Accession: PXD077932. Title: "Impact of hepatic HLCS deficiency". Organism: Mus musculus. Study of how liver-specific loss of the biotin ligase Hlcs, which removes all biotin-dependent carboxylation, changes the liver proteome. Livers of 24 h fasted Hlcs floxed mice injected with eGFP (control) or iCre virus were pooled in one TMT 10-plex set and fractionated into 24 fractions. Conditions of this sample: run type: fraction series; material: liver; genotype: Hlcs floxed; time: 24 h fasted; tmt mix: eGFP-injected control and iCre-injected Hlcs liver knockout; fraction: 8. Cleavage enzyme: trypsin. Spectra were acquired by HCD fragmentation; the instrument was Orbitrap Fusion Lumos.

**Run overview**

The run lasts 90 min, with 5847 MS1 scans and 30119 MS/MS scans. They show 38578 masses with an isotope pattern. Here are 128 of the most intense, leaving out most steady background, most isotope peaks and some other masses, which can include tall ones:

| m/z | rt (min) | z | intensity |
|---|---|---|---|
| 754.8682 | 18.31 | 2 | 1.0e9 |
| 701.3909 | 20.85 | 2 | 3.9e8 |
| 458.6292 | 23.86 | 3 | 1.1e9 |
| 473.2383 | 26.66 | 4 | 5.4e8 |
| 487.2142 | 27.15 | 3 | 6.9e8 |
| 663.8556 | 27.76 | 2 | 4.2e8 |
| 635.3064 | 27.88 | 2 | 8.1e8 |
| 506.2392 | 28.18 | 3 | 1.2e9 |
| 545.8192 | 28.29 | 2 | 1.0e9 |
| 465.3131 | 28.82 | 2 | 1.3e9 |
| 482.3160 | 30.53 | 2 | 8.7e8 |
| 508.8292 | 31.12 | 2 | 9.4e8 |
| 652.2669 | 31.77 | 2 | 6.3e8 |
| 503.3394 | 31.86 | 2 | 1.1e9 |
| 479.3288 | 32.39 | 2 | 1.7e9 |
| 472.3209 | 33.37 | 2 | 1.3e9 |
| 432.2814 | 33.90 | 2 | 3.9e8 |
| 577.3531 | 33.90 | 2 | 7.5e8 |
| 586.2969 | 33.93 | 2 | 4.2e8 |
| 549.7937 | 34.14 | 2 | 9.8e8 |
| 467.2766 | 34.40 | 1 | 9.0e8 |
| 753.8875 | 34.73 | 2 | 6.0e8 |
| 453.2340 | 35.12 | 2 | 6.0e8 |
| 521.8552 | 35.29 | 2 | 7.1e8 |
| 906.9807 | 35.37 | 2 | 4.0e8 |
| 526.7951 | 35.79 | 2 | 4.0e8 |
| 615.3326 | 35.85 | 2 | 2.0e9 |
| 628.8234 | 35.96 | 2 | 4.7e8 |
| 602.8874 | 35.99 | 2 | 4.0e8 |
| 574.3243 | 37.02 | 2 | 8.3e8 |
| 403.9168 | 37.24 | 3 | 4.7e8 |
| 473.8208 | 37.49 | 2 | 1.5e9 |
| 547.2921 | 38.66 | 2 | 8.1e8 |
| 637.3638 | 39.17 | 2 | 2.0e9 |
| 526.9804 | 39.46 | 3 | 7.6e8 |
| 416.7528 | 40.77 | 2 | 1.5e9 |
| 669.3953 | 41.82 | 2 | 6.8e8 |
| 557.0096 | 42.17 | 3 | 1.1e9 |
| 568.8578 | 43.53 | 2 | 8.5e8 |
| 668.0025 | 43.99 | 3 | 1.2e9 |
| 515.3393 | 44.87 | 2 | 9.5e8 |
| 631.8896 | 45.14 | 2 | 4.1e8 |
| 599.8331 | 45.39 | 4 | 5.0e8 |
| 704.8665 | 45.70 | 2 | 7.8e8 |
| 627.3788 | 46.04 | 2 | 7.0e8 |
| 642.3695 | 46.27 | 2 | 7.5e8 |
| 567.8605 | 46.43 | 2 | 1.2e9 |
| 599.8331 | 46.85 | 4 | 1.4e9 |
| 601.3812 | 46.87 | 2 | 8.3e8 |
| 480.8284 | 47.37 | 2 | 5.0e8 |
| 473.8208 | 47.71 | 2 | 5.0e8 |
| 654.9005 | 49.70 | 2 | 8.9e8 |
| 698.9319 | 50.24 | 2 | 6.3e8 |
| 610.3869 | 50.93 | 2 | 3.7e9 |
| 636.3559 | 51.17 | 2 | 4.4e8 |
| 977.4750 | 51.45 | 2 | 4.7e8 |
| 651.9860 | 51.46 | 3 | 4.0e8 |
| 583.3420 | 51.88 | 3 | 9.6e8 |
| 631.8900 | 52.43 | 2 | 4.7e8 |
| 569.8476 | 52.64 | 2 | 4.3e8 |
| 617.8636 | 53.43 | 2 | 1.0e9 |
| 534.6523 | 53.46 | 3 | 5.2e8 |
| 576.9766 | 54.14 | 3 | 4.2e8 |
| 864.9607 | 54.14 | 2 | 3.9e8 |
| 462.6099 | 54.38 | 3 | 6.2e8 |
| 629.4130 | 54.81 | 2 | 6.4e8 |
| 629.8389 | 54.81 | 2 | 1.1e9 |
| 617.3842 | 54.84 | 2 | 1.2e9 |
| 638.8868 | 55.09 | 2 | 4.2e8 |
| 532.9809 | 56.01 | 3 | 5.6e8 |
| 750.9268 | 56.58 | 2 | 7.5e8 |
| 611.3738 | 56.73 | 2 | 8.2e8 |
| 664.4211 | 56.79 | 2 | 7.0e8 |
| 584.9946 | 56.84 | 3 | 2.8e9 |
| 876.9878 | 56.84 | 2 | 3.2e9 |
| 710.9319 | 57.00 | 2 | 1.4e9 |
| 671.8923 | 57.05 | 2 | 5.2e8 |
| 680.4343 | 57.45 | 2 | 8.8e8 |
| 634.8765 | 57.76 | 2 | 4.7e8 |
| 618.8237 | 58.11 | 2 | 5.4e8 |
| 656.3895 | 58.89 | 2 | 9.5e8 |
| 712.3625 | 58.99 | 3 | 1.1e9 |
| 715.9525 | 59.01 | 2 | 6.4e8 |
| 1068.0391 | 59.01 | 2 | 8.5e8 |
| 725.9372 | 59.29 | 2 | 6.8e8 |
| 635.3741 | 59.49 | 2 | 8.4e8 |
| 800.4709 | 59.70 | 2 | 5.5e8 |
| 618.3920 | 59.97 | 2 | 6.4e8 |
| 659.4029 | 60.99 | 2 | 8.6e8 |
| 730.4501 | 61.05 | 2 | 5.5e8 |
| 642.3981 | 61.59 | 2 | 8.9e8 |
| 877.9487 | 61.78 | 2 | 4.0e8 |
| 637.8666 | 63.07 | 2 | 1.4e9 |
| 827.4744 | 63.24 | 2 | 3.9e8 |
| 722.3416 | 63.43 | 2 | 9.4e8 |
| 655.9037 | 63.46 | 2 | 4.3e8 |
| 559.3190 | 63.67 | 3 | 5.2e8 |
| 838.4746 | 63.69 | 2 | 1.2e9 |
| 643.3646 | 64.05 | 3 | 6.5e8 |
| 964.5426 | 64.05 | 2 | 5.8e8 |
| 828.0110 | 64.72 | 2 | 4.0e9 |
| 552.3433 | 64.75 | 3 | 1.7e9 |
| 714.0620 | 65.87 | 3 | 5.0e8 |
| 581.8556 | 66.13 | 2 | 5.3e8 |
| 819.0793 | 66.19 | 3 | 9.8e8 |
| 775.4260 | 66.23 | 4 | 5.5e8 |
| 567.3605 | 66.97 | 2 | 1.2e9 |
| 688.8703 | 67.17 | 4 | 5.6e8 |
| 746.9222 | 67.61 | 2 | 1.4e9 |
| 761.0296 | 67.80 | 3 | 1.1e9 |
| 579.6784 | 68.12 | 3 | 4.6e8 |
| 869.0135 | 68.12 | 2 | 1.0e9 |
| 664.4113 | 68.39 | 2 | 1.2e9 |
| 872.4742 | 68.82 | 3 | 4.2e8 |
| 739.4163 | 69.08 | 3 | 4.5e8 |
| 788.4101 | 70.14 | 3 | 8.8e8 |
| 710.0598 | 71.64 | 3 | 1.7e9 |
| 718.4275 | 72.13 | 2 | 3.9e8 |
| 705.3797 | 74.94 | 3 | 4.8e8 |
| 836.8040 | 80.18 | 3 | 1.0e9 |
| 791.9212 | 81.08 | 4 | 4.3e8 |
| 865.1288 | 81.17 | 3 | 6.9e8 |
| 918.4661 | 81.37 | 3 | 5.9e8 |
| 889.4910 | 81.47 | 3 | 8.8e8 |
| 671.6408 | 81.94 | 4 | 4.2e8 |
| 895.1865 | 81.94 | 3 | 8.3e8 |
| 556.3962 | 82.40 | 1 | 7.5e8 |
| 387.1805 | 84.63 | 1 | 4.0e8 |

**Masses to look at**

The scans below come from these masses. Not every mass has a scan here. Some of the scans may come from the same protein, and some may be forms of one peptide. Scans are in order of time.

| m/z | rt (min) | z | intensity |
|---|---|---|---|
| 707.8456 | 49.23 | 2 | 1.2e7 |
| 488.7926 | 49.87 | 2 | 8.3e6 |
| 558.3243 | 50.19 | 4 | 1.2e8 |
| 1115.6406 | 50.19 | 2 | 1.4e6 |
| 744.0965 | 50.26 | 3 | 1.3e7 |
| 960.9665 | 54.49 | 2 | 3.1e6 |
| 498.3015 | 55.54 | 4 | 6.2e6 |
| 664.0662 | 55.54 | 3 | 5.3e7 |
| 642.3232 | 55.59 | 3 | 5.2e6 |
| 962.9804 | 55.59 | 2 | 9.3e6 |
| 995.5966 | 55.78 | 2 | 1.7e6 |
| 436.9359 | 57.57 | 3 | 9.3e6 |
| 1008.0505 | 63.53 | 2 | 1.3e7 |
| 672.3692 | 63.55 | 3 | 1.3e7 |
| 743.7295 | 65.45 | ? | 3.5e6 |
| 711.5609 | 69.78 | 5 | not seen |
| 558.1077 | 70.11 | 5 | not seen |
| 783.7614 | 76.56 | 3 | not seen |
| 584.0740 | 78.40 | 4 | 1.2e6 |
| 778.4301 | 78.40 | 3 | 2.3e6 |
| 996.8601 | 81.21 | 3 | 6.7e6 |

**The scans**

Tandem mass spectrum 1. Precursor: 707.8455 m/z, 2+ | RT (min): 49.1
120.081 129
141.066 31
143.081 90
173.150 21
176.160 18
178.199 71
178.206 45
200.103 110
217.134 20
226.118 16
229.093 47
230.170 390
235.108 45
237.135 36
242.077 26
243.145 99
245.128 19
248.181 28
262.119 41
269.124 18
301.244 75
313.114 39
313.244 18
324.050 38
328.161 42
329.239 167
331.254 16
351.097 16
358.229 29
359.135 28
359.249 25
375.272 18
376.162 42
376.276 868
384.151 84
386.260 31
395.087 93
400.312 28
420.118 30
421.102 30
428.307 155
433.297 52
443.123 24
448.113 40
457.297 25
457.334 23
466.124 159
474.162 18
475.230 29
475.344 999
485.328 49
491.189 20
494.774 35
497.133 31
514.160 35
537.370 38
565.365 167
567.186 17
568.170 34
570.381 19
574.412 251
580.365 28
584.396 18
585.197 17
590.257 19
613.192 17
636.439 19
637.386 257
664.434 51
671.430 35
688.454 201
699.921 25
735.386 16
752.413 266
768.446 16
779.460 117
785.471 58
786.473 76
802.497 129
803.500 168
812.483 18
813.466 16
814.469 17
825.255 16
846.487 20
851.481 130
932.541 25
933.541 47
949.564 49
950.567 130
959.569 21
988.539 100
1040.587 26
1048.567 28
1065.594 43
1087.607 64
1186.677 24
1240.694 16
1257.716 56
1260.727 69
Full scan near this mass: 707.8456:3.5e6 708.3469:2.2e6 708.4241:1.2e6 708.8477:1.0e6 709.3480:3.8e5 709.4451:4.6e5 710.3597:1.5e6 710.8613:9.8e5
Fragment ions: none
Candidates, best first: unidentified

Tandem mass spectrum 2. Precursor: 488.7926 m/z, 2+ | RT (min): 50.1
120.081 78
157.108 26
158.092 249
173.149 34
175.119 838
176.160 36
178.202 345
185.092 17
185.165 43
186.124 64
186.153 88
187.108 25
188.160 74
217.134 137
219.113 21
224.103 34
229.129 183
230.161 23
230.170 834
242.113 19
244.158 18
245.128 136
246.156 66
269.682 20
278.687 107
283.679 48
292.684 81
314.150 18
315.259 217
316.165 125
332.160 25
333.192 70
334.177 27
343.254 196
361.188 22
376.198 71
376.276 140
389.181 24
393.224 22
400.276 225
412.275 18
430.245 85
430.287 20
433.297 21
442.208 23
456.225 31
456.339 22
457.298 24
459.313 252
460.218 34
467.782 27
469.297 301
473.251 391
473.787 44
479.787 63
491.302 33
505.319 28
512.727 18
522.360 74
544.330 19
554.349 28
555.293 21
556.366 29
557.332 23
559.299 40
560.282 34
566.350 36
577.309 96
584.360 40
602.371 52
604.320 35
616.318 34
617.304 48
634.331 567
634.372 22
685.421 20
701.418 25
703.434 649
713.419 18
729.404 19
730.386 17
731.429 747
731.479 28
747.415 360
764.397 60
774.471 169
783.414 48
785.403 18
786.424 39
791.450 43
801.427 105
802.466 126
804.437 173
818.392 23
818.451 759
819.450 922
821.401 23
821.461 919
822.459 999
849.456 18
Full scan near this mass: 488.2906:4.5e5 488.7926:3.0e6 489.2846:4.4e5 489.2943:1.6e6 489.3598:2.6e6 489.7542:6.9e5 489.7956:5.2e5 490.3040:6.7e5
Fragment ions: 120.081 -> immonium F, 157.108 -> y1-H2O, 158.092 -> y1-NH3, 175.119 -> y1, 224.103 -> int GSP-H2O, 229.129 -> y2-NH3, 230.170 -> tag ion, 242.113 -> int GSP, 246.156 -> y2, 314.150 -> int SPF-H2O, 315.259 -> a1, 316.165 -> int PFA, 332.160 -> int SPF, 343.254 -> b1, 376.198 -> y3-NH3, 389.181 -> int GSPF, 393.224 -> y3, 400.276 -> b2, 459.313 -> a3, 469.297 -> b3-H2O, 473.251 -> y4-NH3, 479.787 -> p-H2O++, 556.366 -> a4, 559.299 -> y5-H2O, 560.282 -> y5-NH3, 566.350 -> b4-H2O, 577.309 -> y5, 584.360 -> b4, 616.318 -> y6-H2O, 617.304 -> y6-NH3, 634.331 -> y6, 703.434 -> a5, 713.419 -> b5-H2O, 731.429 -> b5, 774.471 -> a6, 802.466 -> b6
Candidates, best first:
1) [+229.1629]-LGSPFAR - high, 90%
Protein: Tetratricopeptide repeat protein 36 (Ttc36, Q8VBW8)

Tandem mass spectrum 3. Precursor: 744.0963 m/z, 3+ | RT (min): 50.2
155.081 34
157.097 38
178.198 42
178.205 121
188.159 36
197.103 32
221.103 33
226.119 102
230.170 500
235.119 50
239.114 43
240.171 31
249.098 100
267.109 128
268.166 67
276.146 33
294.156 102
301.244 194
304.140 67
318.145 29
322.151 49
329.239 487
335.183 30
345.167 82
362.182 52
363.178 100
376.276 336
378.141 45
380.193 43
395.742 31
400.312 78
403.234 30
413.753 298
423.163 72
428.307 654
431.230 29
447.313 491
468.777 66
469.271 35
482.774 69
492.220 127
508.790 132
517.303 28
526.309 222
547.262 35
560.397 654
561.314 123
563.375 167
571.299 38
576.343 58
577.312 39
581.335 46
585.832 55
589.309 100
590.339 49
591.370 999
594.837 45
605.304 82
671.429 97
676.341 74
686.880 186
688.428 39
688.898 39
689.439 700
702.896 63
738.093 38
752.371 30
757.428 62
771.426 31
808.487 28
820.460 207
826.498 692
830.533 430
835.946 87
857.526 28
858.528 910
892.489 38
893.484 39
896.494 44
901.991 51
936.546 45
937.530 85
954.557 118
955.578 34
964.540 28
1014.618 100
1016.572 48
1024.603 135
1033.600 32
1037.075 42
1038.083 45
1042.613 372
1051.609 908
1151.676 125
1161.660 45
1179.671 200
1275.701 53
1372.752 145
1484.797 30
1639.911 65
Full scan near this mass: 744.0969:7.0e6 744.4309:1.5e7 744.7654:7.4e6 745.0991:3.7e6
Fragment ions: 155.081 -> int PG, 226.119 -> int PQ, 230.170 -> tag ion, 235.119 -> int HP, 239.114 -> int HE-CO, 249.098 -> int HE-H2O, 267.109 -> int HE, 268.166 -> int PGL, 301.244 -> a1, 304.140 -> int PSH-H2O, 318.145 -> int YPG, 322.151 -> int PSH, 329.239 -> b1, 362.182 -> int HEL-H2O, 363.178 -> int HPQ, 376.276 -> y1, 380.193 -> int HEL, 400.312 -> a2, 413.753 -> y5++, 428.307 -> b2, 431.230 -> int YPGL, 447.313 -> y2, 468.777 -> y6-H2O++, 469.271 -> y6-NH3++, 492.220 -> int PQHE, 517.303 -> y7-H2O++, 526.309 -> y7++, 547.262 -> int PSHPQ, 560.397 -> y3, 563.375 -> a3, 581.335 -> b9-H2O++, 585.832 -> y8-H2O++, 589.309 -> int PGLPSH, 590.339 -> b9++, 591.370 -> b3, 594.837 -> y8++, 605.304 -> int PQHEL, 671.429 -> y4-H2O, 676.341 -> int PQHELA, 686.880 -> y10++, 688.428 -> b4, 689.439 -> y4, 702.896 -> b11++, 738.093 -> p-H2O+++, 771.426 -> b12++, 808.487 -> y5-H2O, 820.460 -> y13++, 826.498 -> y5, 830.533 -> a6, 835.946 -> b13++, 858.528 -> b6, 892.489 -> b14++, 893.484 -> y14-NH3++, 901.991 -> y14++, 936.546 -> y6-H2O, 937.530 -> y6-NH3, 954.557 -> y6, 955.578 -> b7, 1014.618 -> a8, 1024.603 -> b8-H2O, 1033.600 -> y7-H2O, 1042.613 -> b8, 1051.609 -> y7, 1151.676 -> a9, 1161.660 -> b9-H2O, 1179.671 -> b9, 1275.701 -> y9, 1372.752 -> y10, 1639.911 -> y13
Candidates, best first:
1) [+229.1629]-VVYPGLPSHPQHELAK[+229.1629] - very high, 99%
Protein: Cystathionine gamma-lyase (Cth, Q8VCN5)

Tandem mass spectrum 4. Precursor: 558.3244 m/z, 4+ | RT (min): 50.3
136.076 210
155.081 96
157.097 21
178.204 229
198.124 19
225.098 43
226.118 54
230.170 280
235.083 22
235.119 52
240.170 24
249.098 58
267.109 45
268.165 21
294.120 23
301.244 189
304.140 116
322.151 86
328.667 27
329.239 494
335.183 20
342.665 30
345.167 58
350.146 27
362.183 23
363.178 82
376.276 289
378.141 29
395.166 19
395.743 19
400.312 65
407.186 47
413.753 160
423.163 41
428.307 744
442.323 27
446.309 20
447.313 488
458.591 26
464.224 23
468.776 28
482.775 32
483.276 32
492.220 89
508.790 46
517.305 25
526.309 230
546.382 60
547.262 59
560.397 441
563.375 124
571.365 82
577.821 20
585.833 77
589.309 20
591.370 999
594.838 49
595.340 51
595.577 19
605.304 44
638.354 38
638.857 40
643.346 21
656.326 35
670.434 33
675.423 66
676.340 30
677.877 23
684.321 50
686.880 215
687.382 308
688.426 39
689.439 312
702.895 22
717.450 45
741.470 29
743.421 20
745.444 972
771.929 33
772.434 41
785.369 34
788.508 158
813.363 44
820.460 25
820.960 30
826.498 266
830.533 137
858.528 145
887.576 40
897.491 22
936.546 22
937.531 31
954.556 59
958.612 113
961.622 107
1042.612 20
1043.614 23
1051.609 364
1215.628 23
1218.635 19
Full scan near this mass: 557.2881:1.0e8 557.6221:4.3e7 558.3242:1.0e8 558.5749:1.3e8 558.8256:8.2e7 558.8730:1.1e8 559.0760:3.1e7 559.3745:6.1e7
The same neutral mass as scan 3, at another charge and at about the same time. Recurring here: scan 3's y5, y5++, y6, y7, y7++, y8++, y10++ and y13++.
Fragment ions: 136.076 -> immonium Y, 155.081 -> int PG, 198.124 -> int PQ-CO, 225.098 -> int SH, 226.118 -> int PQ, 230.170 -> tag ion, 235.119 -> int HP, 249.098 -> int HE-H2O, 267.109 -> int HE, 268.165 -> int PGL, 301.244 -> a1, 304.140 -> int PSH-H2O, 322.151 -> int PSH, 329.239 -> b1, 363.178 -> int HPQ, 376.276 -> y1, 395.166 -> int QHE, 400.312 -> a2, 413.753 -> y5++, 428.307 -> b2, 447.313 -> y2, 468.776 -> y6-H2O++, 492.220 -> int PQHE, 517.305 -> y7-H2O++, 526.309 -> y7++, 547.262 -> int PSHPQ, 560.397 -> y3, 563.375 -> a3, 585.833 -> y8-H2O++, 589.309 -> int PGLPSH, 591.370 -> b3, 594.838 -> y8++, 595.340 -> y8++ isotope, 605.304 -> int PQHEL, 638.354 -> y9++, 638.857 -> y9++ isotope, 676.340 -> int PQHELA, 677.877 -> y10-H2O++, 684.321 -> int PSHPQH, 686.880 -> y10++, 687.382 -> y10++ isotope, 688.426 -> b4, 689.439 -> y4, 702.895 -> b11++, 717.450 -> a5, 743.421 -> y11++, 745.444 -> b5, 771.929 -> y12++, 772.434 -> y12++ isotope, 820.460 -> y13++, 820.960 -> y13++ isotope, 826.498 -> y5, 830.533 -> a6, 858.528 -> b6, 936.546 -> y6-H2O, 937.531 -> y6-NH3, 954.556 -> y6, 1042.612 -> b8, 1043.614 -> b8 isotope, 1051.609 -> y7
Candidates, best first:
1) [+229.1629]-VVYPGLPSHPQHELAK[+229.1629] - very high, 99%
Protein: Cystathionine gamma-lyase (Cth, Q8VCN5)

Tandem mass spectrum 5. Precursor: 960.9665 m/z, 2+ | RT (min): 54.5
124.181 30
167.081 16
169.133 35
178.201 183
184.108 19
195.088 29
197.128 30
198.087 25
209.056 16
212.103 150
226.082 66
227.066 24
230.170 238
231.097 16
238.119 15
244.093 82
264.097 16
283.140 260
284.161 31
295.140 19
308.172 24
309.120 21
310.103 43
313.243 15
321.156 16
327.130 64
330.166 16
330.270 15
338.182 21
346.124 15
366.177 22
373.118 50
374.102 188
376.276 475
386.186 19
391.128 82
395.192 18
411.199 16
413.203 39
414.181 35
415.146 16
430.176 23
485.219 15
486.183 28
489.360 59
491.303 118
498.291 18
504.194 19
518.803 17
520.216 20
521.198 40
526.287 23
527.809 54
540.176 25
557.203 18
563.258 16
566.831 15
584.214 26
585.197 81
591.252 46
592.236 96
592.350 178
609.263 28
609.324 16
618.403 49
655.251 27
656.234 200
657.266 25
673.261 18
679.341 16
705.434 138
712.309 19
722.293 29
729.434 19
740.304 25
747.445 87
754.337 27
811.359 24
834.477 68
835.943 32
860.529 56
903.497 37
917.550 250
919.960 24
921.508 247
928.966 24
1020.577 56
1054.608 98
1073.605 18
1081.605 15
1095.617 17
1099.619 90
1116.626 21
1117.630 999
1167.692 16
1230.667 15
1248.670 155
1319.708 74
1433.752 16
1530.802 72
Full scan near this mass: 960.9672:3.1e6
Fragment ions: 169.133 -> int PV-CO, 184.108 -> int PN-CO, 197.128 -> int PV, 212.103 -> int PN, 226.082 -> b2-H2O, 227.066 -> b2-NH3, 230.170 -> tag ion, 244.093 -> b2, 283.140 -> int PNA, 284.161 -> int PVS, 327.130 -> b3-CH4SO, 330.166 -> int SEL, 373.118 -> b3-H2O, 374.102 -> b3-NH3, 376.276 -> y1, 391.128 -> b3, 413.203 -> int PVSE, 414.181 -> int PNAM, 430.176 -> int M[+15.9949]PNA, 491.303 -> y2, 526.287 -> int PVSEL, 584.214 -> b5-H2O, 585.197 -> b5-NH3, 592.350 -> y3, 609.263 -> b6-CH4SO, 655.251 -> b6-H2O, 656.234 -> b6-NH3, 673.261 -> b6, 705.434 -> y4, 740.304 -> b7-CH4SO, 834.477 -> y5, 903.497 -> y6-H2O, 921.508 -> y6, 928.966 -> p-CH4SO++, 1020.577 -> y7, 1099.619 -> y8-H2O, 1117.630 -> y8, 1230.667 -> y9-H2O, 1248.670 -> y9, 1319.708 -> y10, 1433.752 -> y11, 1530.802 -> y12
Candidates, best first:
1) QDM[+15.9949]PNAMPVSELTDK[+229.1629] - very high, 99%
Protein: ADP-ribosylation factor 5 (Arf5, P84084)

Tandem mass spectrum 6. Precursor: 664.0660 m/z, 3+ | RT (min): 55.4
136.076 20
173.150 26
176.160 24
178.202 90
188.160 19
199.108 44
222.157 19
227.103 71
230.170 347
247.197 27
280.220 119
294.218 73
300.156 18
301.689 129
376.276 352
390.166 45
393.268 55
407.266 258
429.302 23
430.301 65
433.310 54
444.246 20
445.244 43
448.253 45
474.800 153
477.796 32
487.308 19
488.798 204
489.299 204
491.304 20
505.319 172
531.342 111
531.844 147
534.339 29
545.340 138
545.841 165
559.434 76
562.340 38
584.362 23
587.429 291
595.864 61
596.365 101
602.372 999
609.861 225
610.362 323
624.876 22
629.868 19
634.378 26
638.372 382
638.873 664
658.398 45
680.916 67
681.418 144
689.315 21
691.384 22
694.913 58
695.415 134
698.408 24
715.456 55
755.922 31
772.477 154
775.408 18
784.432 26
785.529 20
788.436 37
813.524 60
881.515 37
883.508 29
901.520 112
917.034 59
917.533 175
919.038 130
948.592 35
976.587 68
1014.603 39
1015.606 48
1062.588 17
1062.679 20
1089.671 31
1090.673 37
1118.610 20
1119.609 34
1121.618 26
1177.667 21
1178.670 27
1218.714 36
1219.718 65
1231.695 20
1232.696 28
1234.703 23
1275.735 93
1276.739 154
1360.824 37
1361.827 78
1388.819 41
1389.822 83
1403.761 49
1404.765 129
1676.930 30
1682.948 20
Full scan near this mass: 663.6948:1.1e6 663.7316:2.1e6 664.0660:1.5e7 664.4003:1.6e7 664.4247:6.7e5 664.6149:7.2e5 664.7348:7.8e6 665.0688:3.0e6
Fragment ions: 136.076 -> immonium Y, 199.108 -> int PE-CO, 227.103 -> int PE, 230.170 -> tag ion, 294.218 -> b1++, 300.156 -> int LEG, 301.689 -> y3++, 376.276 -> y1, 390.166 -> int PEY, 407.266 -> b3++, 487.308 -> y2-H2O, 488.798 -> b4++, 489.299 -> b4++ isotope, 505.319 -> y2, 545.340 -> b5++, 545.841 -> b5++ isotope, 559.434 -> a1, 584.362 -> y3-H2O, 587.429 -> b1, 602.372 -> y3, 609.861 -> b6++, 610.362 -> b6++ isotope, 638.372 -> b7++, 689.315 -> int PEYLEG, 694.913 -> b8++, 715.456 -> y4, 772.477 -> y5, 785.529 -> a3, 813.524 -> b3, 883.508 -> y6-H2O, 901.520 -> y6, 948.592 -> a4, 976.587 -> b4, 1014.603 -> y7, 1015.606 -> y7 isotope, 1089.671 -> b5, 1090.673 -> b5 isotope, 1177.667 -> y8, 1178.670 -> y8 isotope, 1218.714 -> b6, 1275.735 -> b7, 1360.824 -> a8, 1388.819 -> b8, 1403.761 -> y10
Candidates, best first:
1) [+229.1629]-K[+229.1629]PEYLEGLPEK[+229.1629] - very high, 99%
Protein: Glutathione S-transferase Mu 2 (Gstm2, P15626)

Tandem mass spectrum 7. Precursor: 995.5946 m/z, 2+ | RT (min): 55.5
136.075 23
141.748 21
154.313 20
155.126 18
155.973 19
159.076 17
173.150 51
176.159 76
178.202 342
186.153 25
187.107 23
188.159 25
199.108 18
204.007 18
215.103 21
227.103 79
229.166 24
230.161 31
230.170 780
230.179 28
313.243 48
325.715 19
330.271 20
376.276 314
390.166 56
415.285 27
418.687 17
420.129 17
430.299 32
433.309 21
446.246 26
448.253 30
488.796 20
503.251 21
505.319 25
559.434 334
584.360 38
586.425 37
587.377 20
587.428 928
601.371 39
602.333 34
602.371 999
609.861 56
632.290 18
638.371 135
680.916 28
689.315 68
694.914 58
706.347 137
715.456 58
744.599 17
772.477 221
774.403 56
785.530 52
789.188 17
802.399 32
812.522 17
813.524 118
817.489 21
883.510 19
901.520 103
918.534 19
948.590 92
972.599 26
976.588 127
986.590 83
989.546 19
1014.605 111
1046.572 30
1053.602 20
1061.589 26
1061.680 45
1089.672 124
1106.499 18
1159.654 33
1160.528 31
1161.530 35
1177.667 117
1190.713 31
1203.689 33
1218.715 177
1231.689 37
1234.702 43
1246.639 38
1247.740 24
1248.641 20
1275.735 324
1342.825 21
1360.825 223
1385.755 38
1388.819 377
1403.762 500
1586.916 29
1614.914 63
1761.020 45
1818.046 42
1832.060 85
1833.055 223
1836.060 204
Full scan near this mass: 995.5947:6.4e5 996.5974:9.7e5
Same neutral mass as scan 6, in a different charge state and at about the same time. Recurring here: scan 6's y2, y3, y4, y5, y6, y7, y8 and y10.
Fragment ions: 136.075 -> immonium Y, 199.108 -> int PE-CO, 227.103 -> int PE, 230.170 -> tag ion, 376.276 -> y1, 390.166 -> int PEY, 503.251 -> int PEYL, 505.319 -> y2, 559.434 -> a1, 584.360 -> y3-H2O, 587.428 -> b1, 602.371 -> y3, 609.861 -> b6++, 632.290 -> int PEYLE, 638.371 -> b7++, 689.315 -> int PEYLEG, 694.914 -> b8++, 715.456 -> y4, 772.477 -> y5, 785.530 -> a3, 813.524 -> b3, 883.510 -> y6-H2O, 901.520 -> y6, 948.590 -> a4, 976.588 -> b4, 986.590 -> p-H2O++, 1014.605 -> y7, 1061.680 -> a5, 1089.672 -> b5, 1159.654 -> y8-H2O, 1177.667 -> y8, 1190.713 -> a6, 1218.715 -> b6, 1247.740 -> a7, 1275.735 -> b7, 1360.825 -> a8, 1385.755 -> y10-H2O, 1388.819 -> b8, 1403.762 -> y10, 1586.916 -> a10, 1614.914 -> b10
Candidates, best first:
1) [+229.1629]-K[+229.1629]PEYLEGLPEK[+229.1629] - very high, 99%
Protein: Glutathione S-transferase Mu 2 (Gstm2, P15626)

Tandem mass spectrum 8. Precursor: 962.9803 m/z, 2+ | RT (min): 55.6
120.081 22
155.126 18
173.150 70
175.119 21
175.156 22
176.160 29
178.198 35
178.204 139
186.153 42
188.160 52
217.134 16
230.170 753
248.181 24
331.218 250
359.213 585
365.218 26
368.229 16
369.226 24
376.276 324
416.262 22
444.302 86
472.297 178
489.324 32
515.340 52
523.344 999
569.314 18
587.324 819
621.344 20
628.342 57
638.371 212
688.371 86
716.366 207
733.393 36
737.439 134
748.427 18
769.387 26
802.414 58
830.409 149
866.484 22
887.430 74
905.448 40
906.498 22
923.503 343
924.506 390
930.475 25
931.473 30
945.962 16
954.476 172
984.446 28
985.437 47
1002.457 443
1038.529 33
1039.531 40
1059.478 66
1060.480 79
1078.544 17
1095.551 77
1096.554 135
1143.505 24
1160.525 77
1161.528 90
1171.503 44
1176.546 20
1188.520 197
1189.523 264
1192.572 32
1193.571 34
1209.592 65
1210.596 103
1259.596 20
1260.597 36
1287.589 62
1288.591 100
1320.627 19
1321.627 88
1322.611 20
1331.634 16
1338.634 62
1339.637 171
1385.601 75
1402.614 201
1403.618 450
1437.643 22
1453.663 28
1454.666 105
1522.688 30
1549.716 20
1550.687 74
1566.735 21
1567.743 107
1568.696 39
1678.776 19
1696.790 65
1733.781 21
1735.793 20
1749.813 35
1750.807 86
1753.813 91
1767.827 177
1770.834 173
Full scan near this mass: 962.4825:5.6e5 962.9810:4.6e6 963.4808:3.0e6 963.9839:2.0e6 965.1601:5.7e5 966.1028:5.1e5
Fragment ions: 120.081 -> immonium F, 230.170 -> tag ion, 331.218 -> a1, 359.213 -> b1, 376.276 -> y1, 444.302 -> a2, 472.297 -> b2, 523.344 -> y2, 569.314 -> b3-H2O, 587.324 -> b3, 621.344 -> y3-NH3, 638.371 -> y3, 688.371 -> a4, 716.366 -> b4, 737.439 -> y4, 802.414 -> a5, 830.409 -> b5, 866.484 -> y5, 887.430 -> b6, 923.503 -> y6, 924.506 -> y6 isotope, 984.446 -> b7-H2O, 985.437 -> b7-NH3, 1002.457 -> b7, 1038.529 -> y7, 1039.531 -> y7 isotope, 1059.478 -> b8, 1060.480 -> b8 isotope, 1095.551 -> y8, 1160.525 -> a9, 1161.528 -> a9 isotope, 1171.503 -> b9-NH3, 1188.520 -> b9, 1189.523 -> b9 isotope, 1192.572 -> y9-NH3, 1193.571 -> y9-NH3 isotope, 1209.592 -> y9, 1259.596 -> a10, 1287.589 -> b10, 1320.627 -> y10-H2O, 1338.634 -> y10, 1385.601 -> b11-NH3, 1402.614 -> b11, 1453.663 -> y11, 1566.735 -> y12
Candidates, best first:
1) [+229.1629]-ELDENGDGEVDFK[+229.1629] - very high, 99%
Protein: Protein S100-A1 (S100a1, P56565)

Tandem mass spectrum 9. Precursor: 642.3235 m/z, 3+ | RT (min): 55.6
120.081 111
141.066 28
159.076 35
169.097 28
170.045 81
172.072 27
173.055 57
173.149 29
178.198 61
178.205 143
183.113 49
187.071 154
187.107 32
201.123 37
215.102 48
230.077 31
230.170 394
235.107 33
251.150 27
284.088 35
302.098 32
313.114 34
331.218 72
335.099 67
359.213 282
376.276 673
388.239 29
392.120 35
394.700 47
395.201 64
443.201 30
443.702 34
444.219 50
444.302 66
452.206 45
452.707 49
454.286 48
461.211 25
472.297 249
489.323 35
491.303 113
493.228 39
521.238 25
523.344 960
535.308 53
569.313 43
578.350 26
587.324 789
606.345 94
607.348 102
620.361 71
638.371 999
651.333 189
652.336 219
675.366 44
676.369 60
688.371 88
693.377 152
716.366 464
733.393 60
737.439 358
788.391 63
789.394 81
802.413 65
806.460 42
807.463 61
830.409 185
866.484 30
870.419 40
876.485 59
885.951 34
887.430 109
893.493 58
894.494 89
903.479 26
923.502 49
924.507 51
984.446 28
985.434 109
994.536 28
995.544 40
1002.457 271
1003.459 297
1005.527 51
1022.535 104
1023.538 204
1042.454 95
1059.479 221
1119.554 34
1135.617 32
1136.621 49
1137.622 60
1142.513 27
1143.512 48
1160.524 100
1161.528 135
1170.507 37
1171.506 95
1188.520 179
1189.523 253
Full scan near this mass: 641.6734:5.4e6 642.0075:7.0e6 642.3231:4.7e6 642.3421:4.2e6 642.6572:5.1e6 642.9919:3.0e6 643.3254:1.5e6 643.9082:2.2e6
Same neutral mass as scan 8, at another charge and at about the same time. The peaks in common include that scan's b8, b9, y1, y2, y3, y4, y5 and y6.
Fragment ions: 120.081 -> immonium F, 159.076 -> int GE-CO, 172.072 -> int NG, 173.055 -> int GD, 187.071 -> int GE, 187.107 -> int VD-CO, 215.102 -> int VD, 230.077 -> int GDG, 230.170 -> tag ion, 284.088 -> int DGE-H2O, 302.098 -> int DGE, 331.218 -> a1, 359.213 -> b1, 376.276 -> y1, 444.302 -> a2, 454.286 -> b2-H2O, 472.297 -> b2, 523.344 -> y2, 569.313 -> b3-H2O, 587.324 -> b3, 620.361 -> y3-H2O, 638.371 -> y3, 688.371 -> a4, 716.366 -> b4, 737.439 -> y4, 802.413 -> a5, 830.409 -> b5, 866.484 -> y5, 887.430 -> b6, 923.502 -> y6, 924.507 -> y6 isotope, 984.446 -> b7-H2O, 985.434 -> b7-NH3, 1002.457 -> b7, 1003.459 -> b7 isotope, 1042.454 -> b8-NH3, 1059.479 -> b8, 1160.524 -> a9, 1161.528 -> a9 isotope, 1170.507 -> b9-H2O, 1188.520 -> b9, 1189.523 -> b9 isotope
Candidates, best first:
1) [+229.1629]-ELDENGDGEVDFK[+229.1629] - very high, 99%
Protein: Protein S100-A1 (S100a1, P56565)
Probable second peptide in the scan: [+229.1629]-GTFASLSELHC[+57.0215]DK[+229.1629] [z=3] - 388.239 -> b2, 491.303 -> y2, 535.308 -> b3, 606.345 -> b4, 651.333 -> y3, 693.377 -> b5, 788.391 -> y4, 806.460 -> b6, 893.493 -> b7, 1022.535 -> b8, 1135.617 -> b9

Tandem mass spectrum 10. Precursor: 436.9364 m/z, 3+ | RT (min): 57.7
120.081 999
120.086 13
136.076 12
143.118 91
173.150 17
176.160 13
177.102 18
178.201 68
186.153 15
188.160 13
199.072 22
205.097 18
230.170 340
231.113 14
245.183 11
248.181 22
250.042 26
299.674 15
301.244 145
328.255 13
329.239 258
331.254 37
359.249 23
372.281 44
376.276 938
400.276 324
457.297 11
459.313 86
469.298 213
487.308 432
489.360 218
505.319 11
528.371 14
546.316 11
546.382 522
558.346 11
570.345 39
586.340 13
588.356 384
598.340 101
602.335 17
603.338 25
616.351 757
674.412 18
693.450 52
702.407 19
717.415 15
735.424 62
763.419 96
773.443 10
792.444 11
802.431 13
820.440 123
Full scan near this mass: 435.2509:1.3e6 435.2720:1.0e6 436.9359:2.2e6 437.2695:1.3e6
Fragment ions: 120.081 -> immonium F, 177.102 -> int FG-CO, 205.097 -> int FG, 230.170 -> tag ion, 245.183 -> y2++, 301.244 -> a1, 329.239 -> b1, 359.249 -> y1-NH3, 372.281 -> a2, 376.276 -> y1, 400.276 -> b2, 459.313 -> a3, 469.298 -> b3-H2O, 487.308 -> b3, 489.360 -> y2, 528.371 -> y3-H2O, 546.382 -> y3, 588.356 -> a4, 598.340 -> b4-H2O, 616.351 -> b4, 693.450 -> y4, 735.424 -> a5, 763.419 -> b5, 792.444 -> a6, 802.431 -> b6-H2O, 820.440 -> b6
Candidates, best first:
1) [+229.1629]-VASEFGLK[+229.1629] - very high, 99%
Protein: Cystathionine gamma-lyase (Cth, Q8VCN5)

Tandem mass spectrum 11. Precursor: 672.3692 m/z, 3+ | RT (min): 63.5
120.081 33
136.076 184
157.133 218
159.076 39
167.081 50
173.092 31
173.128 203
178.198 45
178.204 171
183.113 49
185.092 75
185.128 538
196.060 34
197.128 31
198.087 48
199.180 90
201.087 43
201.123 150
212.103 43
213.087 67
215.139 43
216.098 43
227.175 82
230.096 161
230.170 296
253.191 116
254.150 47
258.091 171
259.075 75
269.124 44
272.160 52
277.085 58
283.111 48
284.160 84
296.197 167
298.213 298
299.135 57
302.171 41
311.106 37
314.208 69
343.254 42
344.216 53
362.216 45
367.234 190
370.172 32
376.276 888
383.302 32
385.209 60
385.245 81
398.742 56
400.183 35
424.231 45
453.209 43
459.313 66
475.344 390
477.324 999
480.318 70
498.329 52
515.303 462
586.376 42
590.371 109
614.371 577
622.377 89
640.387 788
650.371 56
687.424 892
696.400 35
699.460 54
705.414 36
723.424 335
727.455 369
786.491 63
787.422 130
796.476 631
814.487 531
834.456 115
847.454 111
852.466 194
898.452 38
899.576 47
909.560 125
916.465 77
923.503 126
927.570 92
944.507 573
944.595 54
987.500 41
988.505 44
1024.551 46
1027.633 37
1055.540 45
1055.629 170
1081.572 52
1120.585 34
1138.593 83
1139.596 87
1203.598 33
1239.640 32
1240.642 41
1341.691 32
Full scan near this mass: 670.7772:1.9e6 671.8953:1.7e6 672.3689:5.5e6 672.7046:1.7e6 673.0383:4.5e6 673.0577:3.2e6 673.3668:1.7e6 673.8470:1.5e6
Fragment ions: 136.076 -> immonium Y, 157.133 -> a2, 185.128 -> b2, 198.087 -> int TGG-H2O, 216.098 -> int TGG, 230.170 -> tag ion, 284.160 -> int SLT-H2O, 296.197 -> int LLS-H2O, 298.213 -> b3, 302.171 -> int SLT, 314.208 -> int LLS, 376.276 -> y1, 385.209 -> y4-H2O++, 385.245 -> int ALLS, 459.313 -> y2-H2O, 477.324 -> y2, 480.318 -> b5-H2O, 498.329 -> b5, 622.377 -> y3-H2O, 640.387 -> y3, 723.424 -> y4-CH4SO, 787.422 -> y4, 852.466 -> y5-CH4SO, 898.452 -> y5-H2O, 916.465 -> y5, 923.503 -> y6-CH4SO, 987.500 -> y6, 988.505 -> y6 isotope, 1024.551 -> y7-CH4SO, 1081.572 -> y8-CH4SO, 1138.593 -> y9-CH4SO, 1139.596 -> y9-CH4SO isotope, 1239.640 -> y10-CH4SO, 1240.642 -> y10-CH4SO isotope
Candidates, best first:
1) LALLSLTTGGTAEM[+15.9949]YTK[+229.1629] - high, 95%
2) LALSLLTTGGTAEM[+15.9949]YTK[+229.1629] - very low, 5%
Protein: Ribosyldihydronicotinamide dehydrogenase [quinone] (Nqo2, Q9JI75)

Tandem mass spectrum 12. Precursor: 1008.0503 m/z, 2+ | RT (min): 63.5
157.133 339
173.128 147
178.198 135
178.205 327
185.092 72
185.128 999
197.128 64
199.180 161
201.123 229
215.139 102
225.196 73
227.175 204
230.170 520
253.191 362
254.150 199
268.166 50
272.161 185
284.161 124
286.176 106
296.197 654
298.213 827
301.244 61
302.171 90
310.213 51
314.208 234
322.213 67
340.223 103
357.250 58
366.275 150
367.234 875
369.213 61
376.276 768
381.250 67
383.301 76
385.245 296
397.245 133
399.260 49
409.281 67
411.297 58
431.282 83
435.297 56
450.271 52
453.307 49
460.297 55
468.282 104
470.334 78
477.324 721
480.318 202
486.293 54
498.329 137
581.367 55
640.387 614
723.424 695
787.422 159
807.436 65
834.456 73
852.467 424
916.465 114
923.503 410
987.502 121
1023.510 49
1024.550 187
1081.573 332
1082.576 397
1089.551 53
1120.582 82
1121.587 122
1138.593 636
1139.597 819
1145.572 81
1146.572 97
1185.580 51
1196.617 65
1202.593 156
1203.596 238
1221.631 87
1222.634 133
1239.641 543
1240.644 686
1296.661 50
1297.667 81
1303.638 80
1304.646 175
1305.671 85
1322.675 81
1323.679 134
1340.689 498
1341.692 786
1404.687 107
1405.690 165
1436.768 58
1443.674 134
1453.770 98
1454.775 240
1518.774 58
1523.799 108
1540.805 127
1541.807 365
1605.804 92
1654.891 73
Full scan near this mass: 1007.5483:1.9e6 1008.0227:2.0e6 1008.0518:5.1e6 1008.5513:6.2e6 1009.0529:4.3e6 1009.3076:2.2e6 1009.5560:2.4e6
Same neutral mass as scan 11, at another charge and at about the same time. The peaks in common include scan 11's b3, b5, y1, y2, y3, y4, y5 and y6.
Fragment ions: 157.133 -> a2, 185.128 -> b2, 230.170 -> tag ion, 284.161 -> int SLT-H2O, 296.197 -> int LLS-H2O, 298.213 -> b3, 302.171 -> int SLT, 314.208 -> int LLS, 376.276 -> y1, 383.301 -> a4, 385.245 -> int ALLS, 411.297 -> b4, 460.297 -> y2-NH3, 470.334 -> a5, 477.324 -> y2, 480.318 -> b5-H2O, 498.329 -> b5, 640.387 -> y3, 723.424 -> y4-CH4SO, 787.422 -> y4, 852.467 -> y5-CH4SO, 916.465 -> y5, 923.503 -> y6-CH4SO, 987.502 -> y6, 1024.550 -> y7-CH4SO, 1081.573 -> y8-CH4SO, 1082.576 -> y8-CH4SO isotope, 1138.593 -> y9-CH4SO, 1139.597 -> y9-CH4SO isotope, 1145.572 -> y8, 1146.572 -> y8 isotope, 1202.593 -> y9, 1239.641 -> y10-CH4SO, 1240.644 -> y10-CH4SO isotope, 1303.638 -> y10, 1340.689 -> y11-CH4SO, 1341.692 -> y11-CH4SO isotope, 1404.687 -> y11, 1405.690 -> y11 isotope, 1453.770 -> y12-CH4SO, 1540.805 -> y13-CH4SO
Candidates, best first:
1) LALLSLTTGGTAEM[+15.9949]YTK[+229.1629] - very high, 99%
Protein: Ribosyldihydronicotinamide dehydrogenase [quinone] (Nqo2, Q9JI75)

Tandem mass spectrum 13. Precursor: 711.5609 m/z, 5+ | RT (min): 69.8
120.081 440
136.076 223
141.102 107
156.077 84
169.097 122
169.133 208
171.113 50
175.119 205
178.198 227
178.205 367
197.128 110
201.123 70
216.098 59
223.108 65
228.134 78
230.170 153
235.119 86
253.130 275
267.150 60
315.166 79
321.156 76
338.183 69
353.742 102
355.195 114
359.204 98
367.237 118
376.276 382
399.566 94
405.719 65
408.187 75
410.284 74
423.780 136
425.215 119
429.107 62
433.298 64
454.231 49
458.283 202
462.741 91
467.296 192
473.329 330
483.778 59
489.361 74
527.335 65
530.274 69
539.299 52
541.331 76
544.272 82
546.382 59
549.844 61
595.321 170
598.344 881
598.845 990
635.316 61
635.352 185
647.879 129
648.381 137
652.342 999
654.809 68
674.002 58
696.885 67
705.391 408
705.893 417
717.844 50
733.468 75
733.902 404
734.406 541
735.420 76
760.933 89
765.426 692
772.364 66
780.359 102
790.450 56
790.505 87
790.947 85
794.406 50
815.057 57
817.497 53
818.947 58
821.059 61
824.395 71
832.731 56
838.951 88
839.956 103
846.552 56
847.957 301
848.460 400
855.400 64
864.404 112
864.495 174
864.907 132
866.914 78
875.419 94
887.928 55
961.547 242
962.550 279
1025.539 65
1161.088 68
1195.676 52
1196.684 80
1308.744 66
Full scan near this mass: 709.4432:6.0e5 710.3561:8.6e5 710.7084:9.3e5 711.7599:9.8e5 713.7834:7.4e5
Fragment ions: 120.081 -> immonium F, 136.076 -> immonium Y, 175.119 -> y1, 228.134 -> y4-NH3++, 230.170 -> tag ion, 355.195 -> b4++, 359.204 -> y3, 405.719 -> b5++, 454.231 -> b6-NH3++, 458.283 -> b2, 462.741 -> b6++, 544.272 -> b7++, 635.352 -> y5, 717.844 -> b10++, 760.933 -> y13++
Candidates, best first:
1) [+229.1629]-LDHNTNYFAEAFEHN[+0.9840]GRPYSLLVYIPSR - moderate, 70%
Protein: 1,4-alpha-glucan-branching enzyme (Gbe1, Q9D6Y9), if the peptide is right

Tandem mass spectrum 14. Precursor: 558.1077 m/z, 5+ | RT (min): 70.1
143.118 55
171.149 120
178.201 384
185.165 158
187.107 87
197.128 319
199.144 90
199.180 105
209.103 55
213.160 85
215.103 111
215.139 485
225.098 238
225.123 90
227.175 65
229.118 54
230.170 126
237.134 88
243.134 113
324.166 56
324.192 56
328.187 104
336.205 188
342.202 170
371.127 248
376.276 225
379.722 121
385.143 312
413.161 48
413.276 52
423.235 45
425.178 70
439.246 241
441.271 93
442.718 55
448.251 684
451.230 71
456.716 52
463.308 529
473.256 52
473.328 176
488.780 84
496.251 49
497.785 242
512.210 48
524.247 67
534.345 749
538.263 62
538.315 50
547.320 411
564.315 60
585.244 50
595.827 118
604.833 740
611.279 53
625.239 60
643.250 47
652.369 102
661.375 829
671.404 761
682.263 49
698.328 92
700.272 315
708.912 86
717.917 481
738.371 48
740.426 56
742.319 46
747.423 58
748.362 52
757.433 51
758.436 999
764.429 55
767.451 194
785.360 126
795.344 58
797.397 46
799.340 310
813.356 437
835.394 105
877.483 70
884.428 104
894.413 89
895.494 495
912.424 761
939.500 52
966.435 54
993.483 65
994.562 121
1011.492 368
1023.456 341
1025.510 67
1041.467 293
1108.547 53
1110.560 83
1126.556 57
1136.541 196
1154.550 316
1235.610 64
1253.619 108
Fragment ions: 171.149 -> int VV-CO, 185.165 -> int LV-CO, 187.107 -> int VD-CO, 199.144 -> int VV, 199.180 -> int LL-CO, 209.103 -> int AH, 213.160 -> int LV, 215.103 -> int VD, 215.139 -> a2, 225.098 -> int HS, 225.123 -> b2-H2O, 227.175 -> int LL, 229.118 -> int LD, 230.170 -> tag ion, 237.134 -> int VH, 243.134 -> b2, 324.166 -> int VHS, 324.192 -> b3-H2O, 328.187 -> int LVD, 336.205 -> y4++, 342.202 -> b3, 376.276 -> y1, 379.722 -> y5++, 413.161 -> int HSMG, 423.235 -> int VVHS, 425.178 -> int DTAH, 439.246 -> y6-H2O++, 441.271 -> int VLLD, 448.251 -> y6++, 451.230 -> int DVVH, 463.308 -> y2, 488.780 -> y7-H2O++, 497.785 -> y7++, 534.345 -> y3, 538.315 -> y8-H2O++, 547.320 -> y8++, 595.827 -> y9-H2O++, 604.833 -> y9++, 652.369 -> y10-H2O++, 661.375 -> y10++, 671.404 -> y4, 708.912 -> y11-H2O++, 717.917 -> y11++, 740.426 -> y5-H2O, 748.362 -> b7-H2O, 758.436 -> y5, 767.451 -> y12++, 835.394 -> b8-H2O, 877.483 -> y6-H2O, 895.494 -> y6, 966.435 -> b9-H2O, 994.562 -> y7, 1023.456 -> b10-H2O, 1041.467 -> b10, 1126.556 -> a11, 1136.541 -> b11-H2O, 1154.550 -> b11, 1235.610 -> b12-H2O, 1253.619 -> b12
Candidates, best first:
1) ELVDTAHSMGIVVLLDVVHSHASK[+229.1629] - very high, 99%
Protein: 1,4-alpha-glucan-branching enzyme (Gbe1, Q9D6Y9)

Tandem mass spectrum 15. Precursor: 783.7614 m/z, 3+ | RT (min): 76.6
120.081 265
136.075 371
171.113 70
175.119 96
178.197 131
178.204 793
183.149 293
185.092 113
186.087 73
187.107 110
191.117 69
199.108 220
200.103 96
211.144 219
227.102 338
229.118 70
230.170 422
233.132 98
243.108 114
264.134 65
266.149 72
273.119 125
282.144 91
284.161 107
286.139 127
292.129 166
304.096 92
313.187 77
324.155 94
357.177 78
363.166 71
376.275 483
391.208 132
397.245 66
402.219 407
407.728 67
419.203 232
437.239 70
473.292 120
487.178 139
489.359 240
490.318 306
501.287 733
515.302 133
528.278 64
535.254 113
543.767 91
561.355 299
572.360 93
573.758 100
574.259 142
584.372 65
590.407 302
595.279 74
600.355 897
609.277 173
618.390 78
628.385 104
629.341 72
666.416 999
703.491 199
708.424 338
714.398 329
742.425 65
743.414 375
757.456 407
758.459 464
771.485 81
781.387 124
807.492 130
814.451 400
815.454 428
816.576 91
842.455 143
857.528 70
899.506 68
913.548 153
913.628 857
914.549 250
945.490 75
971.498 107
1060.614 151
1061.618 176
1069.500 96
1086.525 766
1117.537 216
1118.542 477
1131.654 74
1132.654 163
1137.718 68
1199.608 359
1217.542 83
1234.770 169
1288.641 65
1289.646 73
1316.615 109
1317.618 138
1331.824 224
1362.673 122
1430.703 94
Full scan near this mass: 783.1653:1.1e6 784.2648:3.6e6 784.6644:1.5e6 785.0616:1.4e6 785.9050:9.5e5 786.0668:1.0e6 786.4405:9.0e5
Fragment ions: 120.081 -> immonium F, 230.170 -> tag ion, 233.132 -> a2, 376.275 -> y1, 473.292 -> y2-NH3, 490.318 -> y2, 561.355 -> y3, 573.758 -> b9++, 574.259 -> b9++ isotope, 609.277 -> b10++, 708.424 -> y4, 807.492 -> y5, 1217.542 -> b10, 1316.615 -> b11, 1317.618 -> b11 isotope
Candidates, best first:
1) M[+15.9949]LQEDELRDAVLLVFANK[+229.1629] - high, 90%
Protein: ADP-ribosylation factor 5 (Arf5, P84084)

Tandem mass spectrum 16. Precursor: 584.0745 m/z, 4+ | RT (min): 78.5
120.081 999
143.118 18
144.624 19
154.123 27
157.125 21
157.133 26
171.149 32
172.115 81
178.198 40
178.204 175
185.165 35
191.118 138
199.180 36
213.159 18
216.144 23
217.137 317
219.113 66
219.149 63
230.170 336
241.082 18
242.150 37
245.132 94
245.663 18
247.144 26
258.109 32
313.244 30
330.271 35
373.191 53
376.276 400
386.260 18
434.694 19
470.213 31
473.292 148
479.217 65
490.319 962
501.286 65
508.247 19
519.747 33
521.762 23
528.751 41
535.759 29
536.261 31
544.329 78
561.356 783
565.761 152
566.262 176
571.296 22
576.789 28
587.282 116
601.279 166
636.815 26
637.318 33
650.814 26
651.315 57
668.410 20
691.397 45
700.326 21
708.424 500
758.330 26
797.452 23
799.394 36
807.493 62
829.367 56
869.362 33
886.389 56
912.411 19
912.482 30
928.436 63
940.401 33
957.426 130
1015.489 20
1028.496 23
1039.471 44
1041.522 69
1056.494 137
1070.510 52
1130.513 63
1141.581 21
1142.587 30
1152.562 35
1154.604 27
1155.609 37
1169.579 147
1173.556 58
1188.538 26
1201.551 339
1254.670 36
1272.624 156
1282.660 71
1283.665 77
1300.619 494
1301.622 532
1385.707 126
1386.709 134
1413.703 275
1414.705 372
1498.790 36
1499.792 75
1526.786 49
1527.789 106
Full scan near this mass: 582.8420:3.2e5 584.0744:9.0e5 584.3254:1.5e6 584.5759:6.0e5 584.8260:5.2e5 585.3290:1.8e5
Compared with scan 15, the neutral mass is about 15.99 Da lighter. Shared peaks include that scan's y1, y2, y3, y4 and y5. Moved by the same mass, divided by the ion's charge: scan 15's b9++ to 565.761, b10 to 1201.551, b10++ to 601.279, b11 to 1300.619.
Fragment ions: 120.081 -> immonium F, 185.165 -> int VL-CO, 191.118 -> int FA-CO, 213.159 -> int VL, 217.137 -> a2, 219.113 -> int FA, 219.149 -> int VF-CO, 230.170 -> tag ion, 242.150 -> int LQ, 245.132 -> b2, 245.663 -> y2++, 247.144 -> int VF, 258.109 -> int QE, 373.191 -> b3, 376.276 -> y1, 473.292 -> y2-NH3, 490.319 -> y2, 508.247 -> b8++, 544.329 -> y3-NH3, 561.356 -> y3, 565.761 -> b9++, 566.262 -> b9++ isotope, 601.279 -> b10++, 650.814 -> b11++, 691.397 -> y4-NH3, 708.424 -> y4, 807.493 -> y5, 1015.489 -> b8, 1130.513 -> b9, 1173.556 -> a10, 1201.551 -> b10, 1272.624 -> a11, 1300.619 -> b11, 1301.622 -> b11 isotope, 1385.707 -> a12, 1386.709 -> a12 isotope, 1413.703 -> b12, 1414.705 -> b12 isotope, 1498.790 -> a13, 1526.786 -> b13
Candidates, best first:
1) MLQEDELRDAVLLVFANK[+229.1629] - very high, 99%
Protein: ADP-ribosylation factor 5 (Arf5, P84084)

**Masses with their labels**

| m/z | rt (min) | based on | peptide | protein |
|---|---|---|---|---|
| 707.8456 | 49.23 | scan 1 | unassigned | - |
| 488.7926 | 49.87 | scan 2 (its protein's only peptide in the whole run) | [+229.1629]-LGSPFAR | Ttc36 (rests on one peptide) |
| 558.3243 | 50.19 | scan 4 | [+229.1629]-VVYPGLPSHPQHELAK[+229.1629] | Cth |
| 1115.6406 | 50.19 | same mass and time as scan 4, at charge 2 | [+229.1629]-VVYPGLPSHPQHELAK[+229.1629] | Cth |
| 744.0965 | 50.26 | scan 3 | [+229.1629]-VVYPGLPSHPQHELAK[+229.1629] | Cth |
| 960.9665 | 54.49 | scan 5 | QDM[+15.9949]PNAMPVSELTDK[+229.1629] | Arf5 |
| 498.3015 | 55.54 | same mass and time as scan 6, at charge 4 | [+229.1629]-K[+229.1629]PEYLEGLPEK[+229.1629] | Gstm2 |
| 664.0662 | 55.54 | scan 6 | [+229.1629]-K[+229.1629]PEYLEGLPEK[+229.1629] | Gstm2 |
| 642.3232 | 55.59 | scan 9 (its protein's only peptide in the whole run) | [+229.1629]-ELDENGDGEVDFK[+229.1629] | S100a1 (rests on one peptide) |
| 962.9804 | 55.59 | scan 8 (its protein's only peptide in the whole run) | [+229.1629]-ELDENGDGEVDFK[+229.1629] | S100a1 (rests on one peptide) |
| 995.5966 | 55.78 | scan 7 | [+229.1629]-K[+229.1629]PEYLEGLPEK[+229.1629] | Gstm2 |
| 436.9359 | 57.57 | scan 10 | [+229.1629]-VASEFGLK[+229.1629] | Cth |
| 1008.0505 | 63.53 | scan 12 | LALLSLTTGGTAEM[+15.9949]YTK[+229.1629] | Nqo2 |
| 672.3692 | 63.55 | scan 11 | LALLSLTTGGTAEM[+15.9949]YTK[+229.1629] | Nqo2 |
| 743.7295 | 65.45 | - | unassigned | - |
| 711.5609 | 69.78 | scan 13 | [+229.1629]-LDHNTNYFAEAFEHN[+0.9840]GRPYSLLVYIPSR (uncertain) | Gbe1, if the peptide is right |
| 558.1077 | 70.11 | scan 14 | ELVDTAHSMGIVVLLDVVHSHASK[+229.1629] | Gbe1 |
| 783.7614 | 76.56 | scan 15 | M[+15.9949]LQEDELRDAVLLVFANK[+229.1629] | Arf5 |
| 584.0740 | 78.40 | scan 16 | MLQEDELRDAVLLVFANK[+229.1629] | Arf5 |
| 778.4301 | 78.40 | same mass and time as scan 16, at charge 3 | MLQEDELRDAVLLVFANK[+229.1629] | Arf5 |
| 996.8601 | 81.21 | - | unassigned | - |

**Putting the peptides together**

- Scans 3, 4 and 10: 2 peptides of Cystathionine gamma-lyase (Cth, Q8VCN5). These scans cover residues 123-130 and 288-303 of its 398 residues.
- Scans 5, 15 and 16: 2 peptides of ADP-ribosylation factor 5 (Arf5, P84084). These scans cover residues 110-142 of its 180 residues.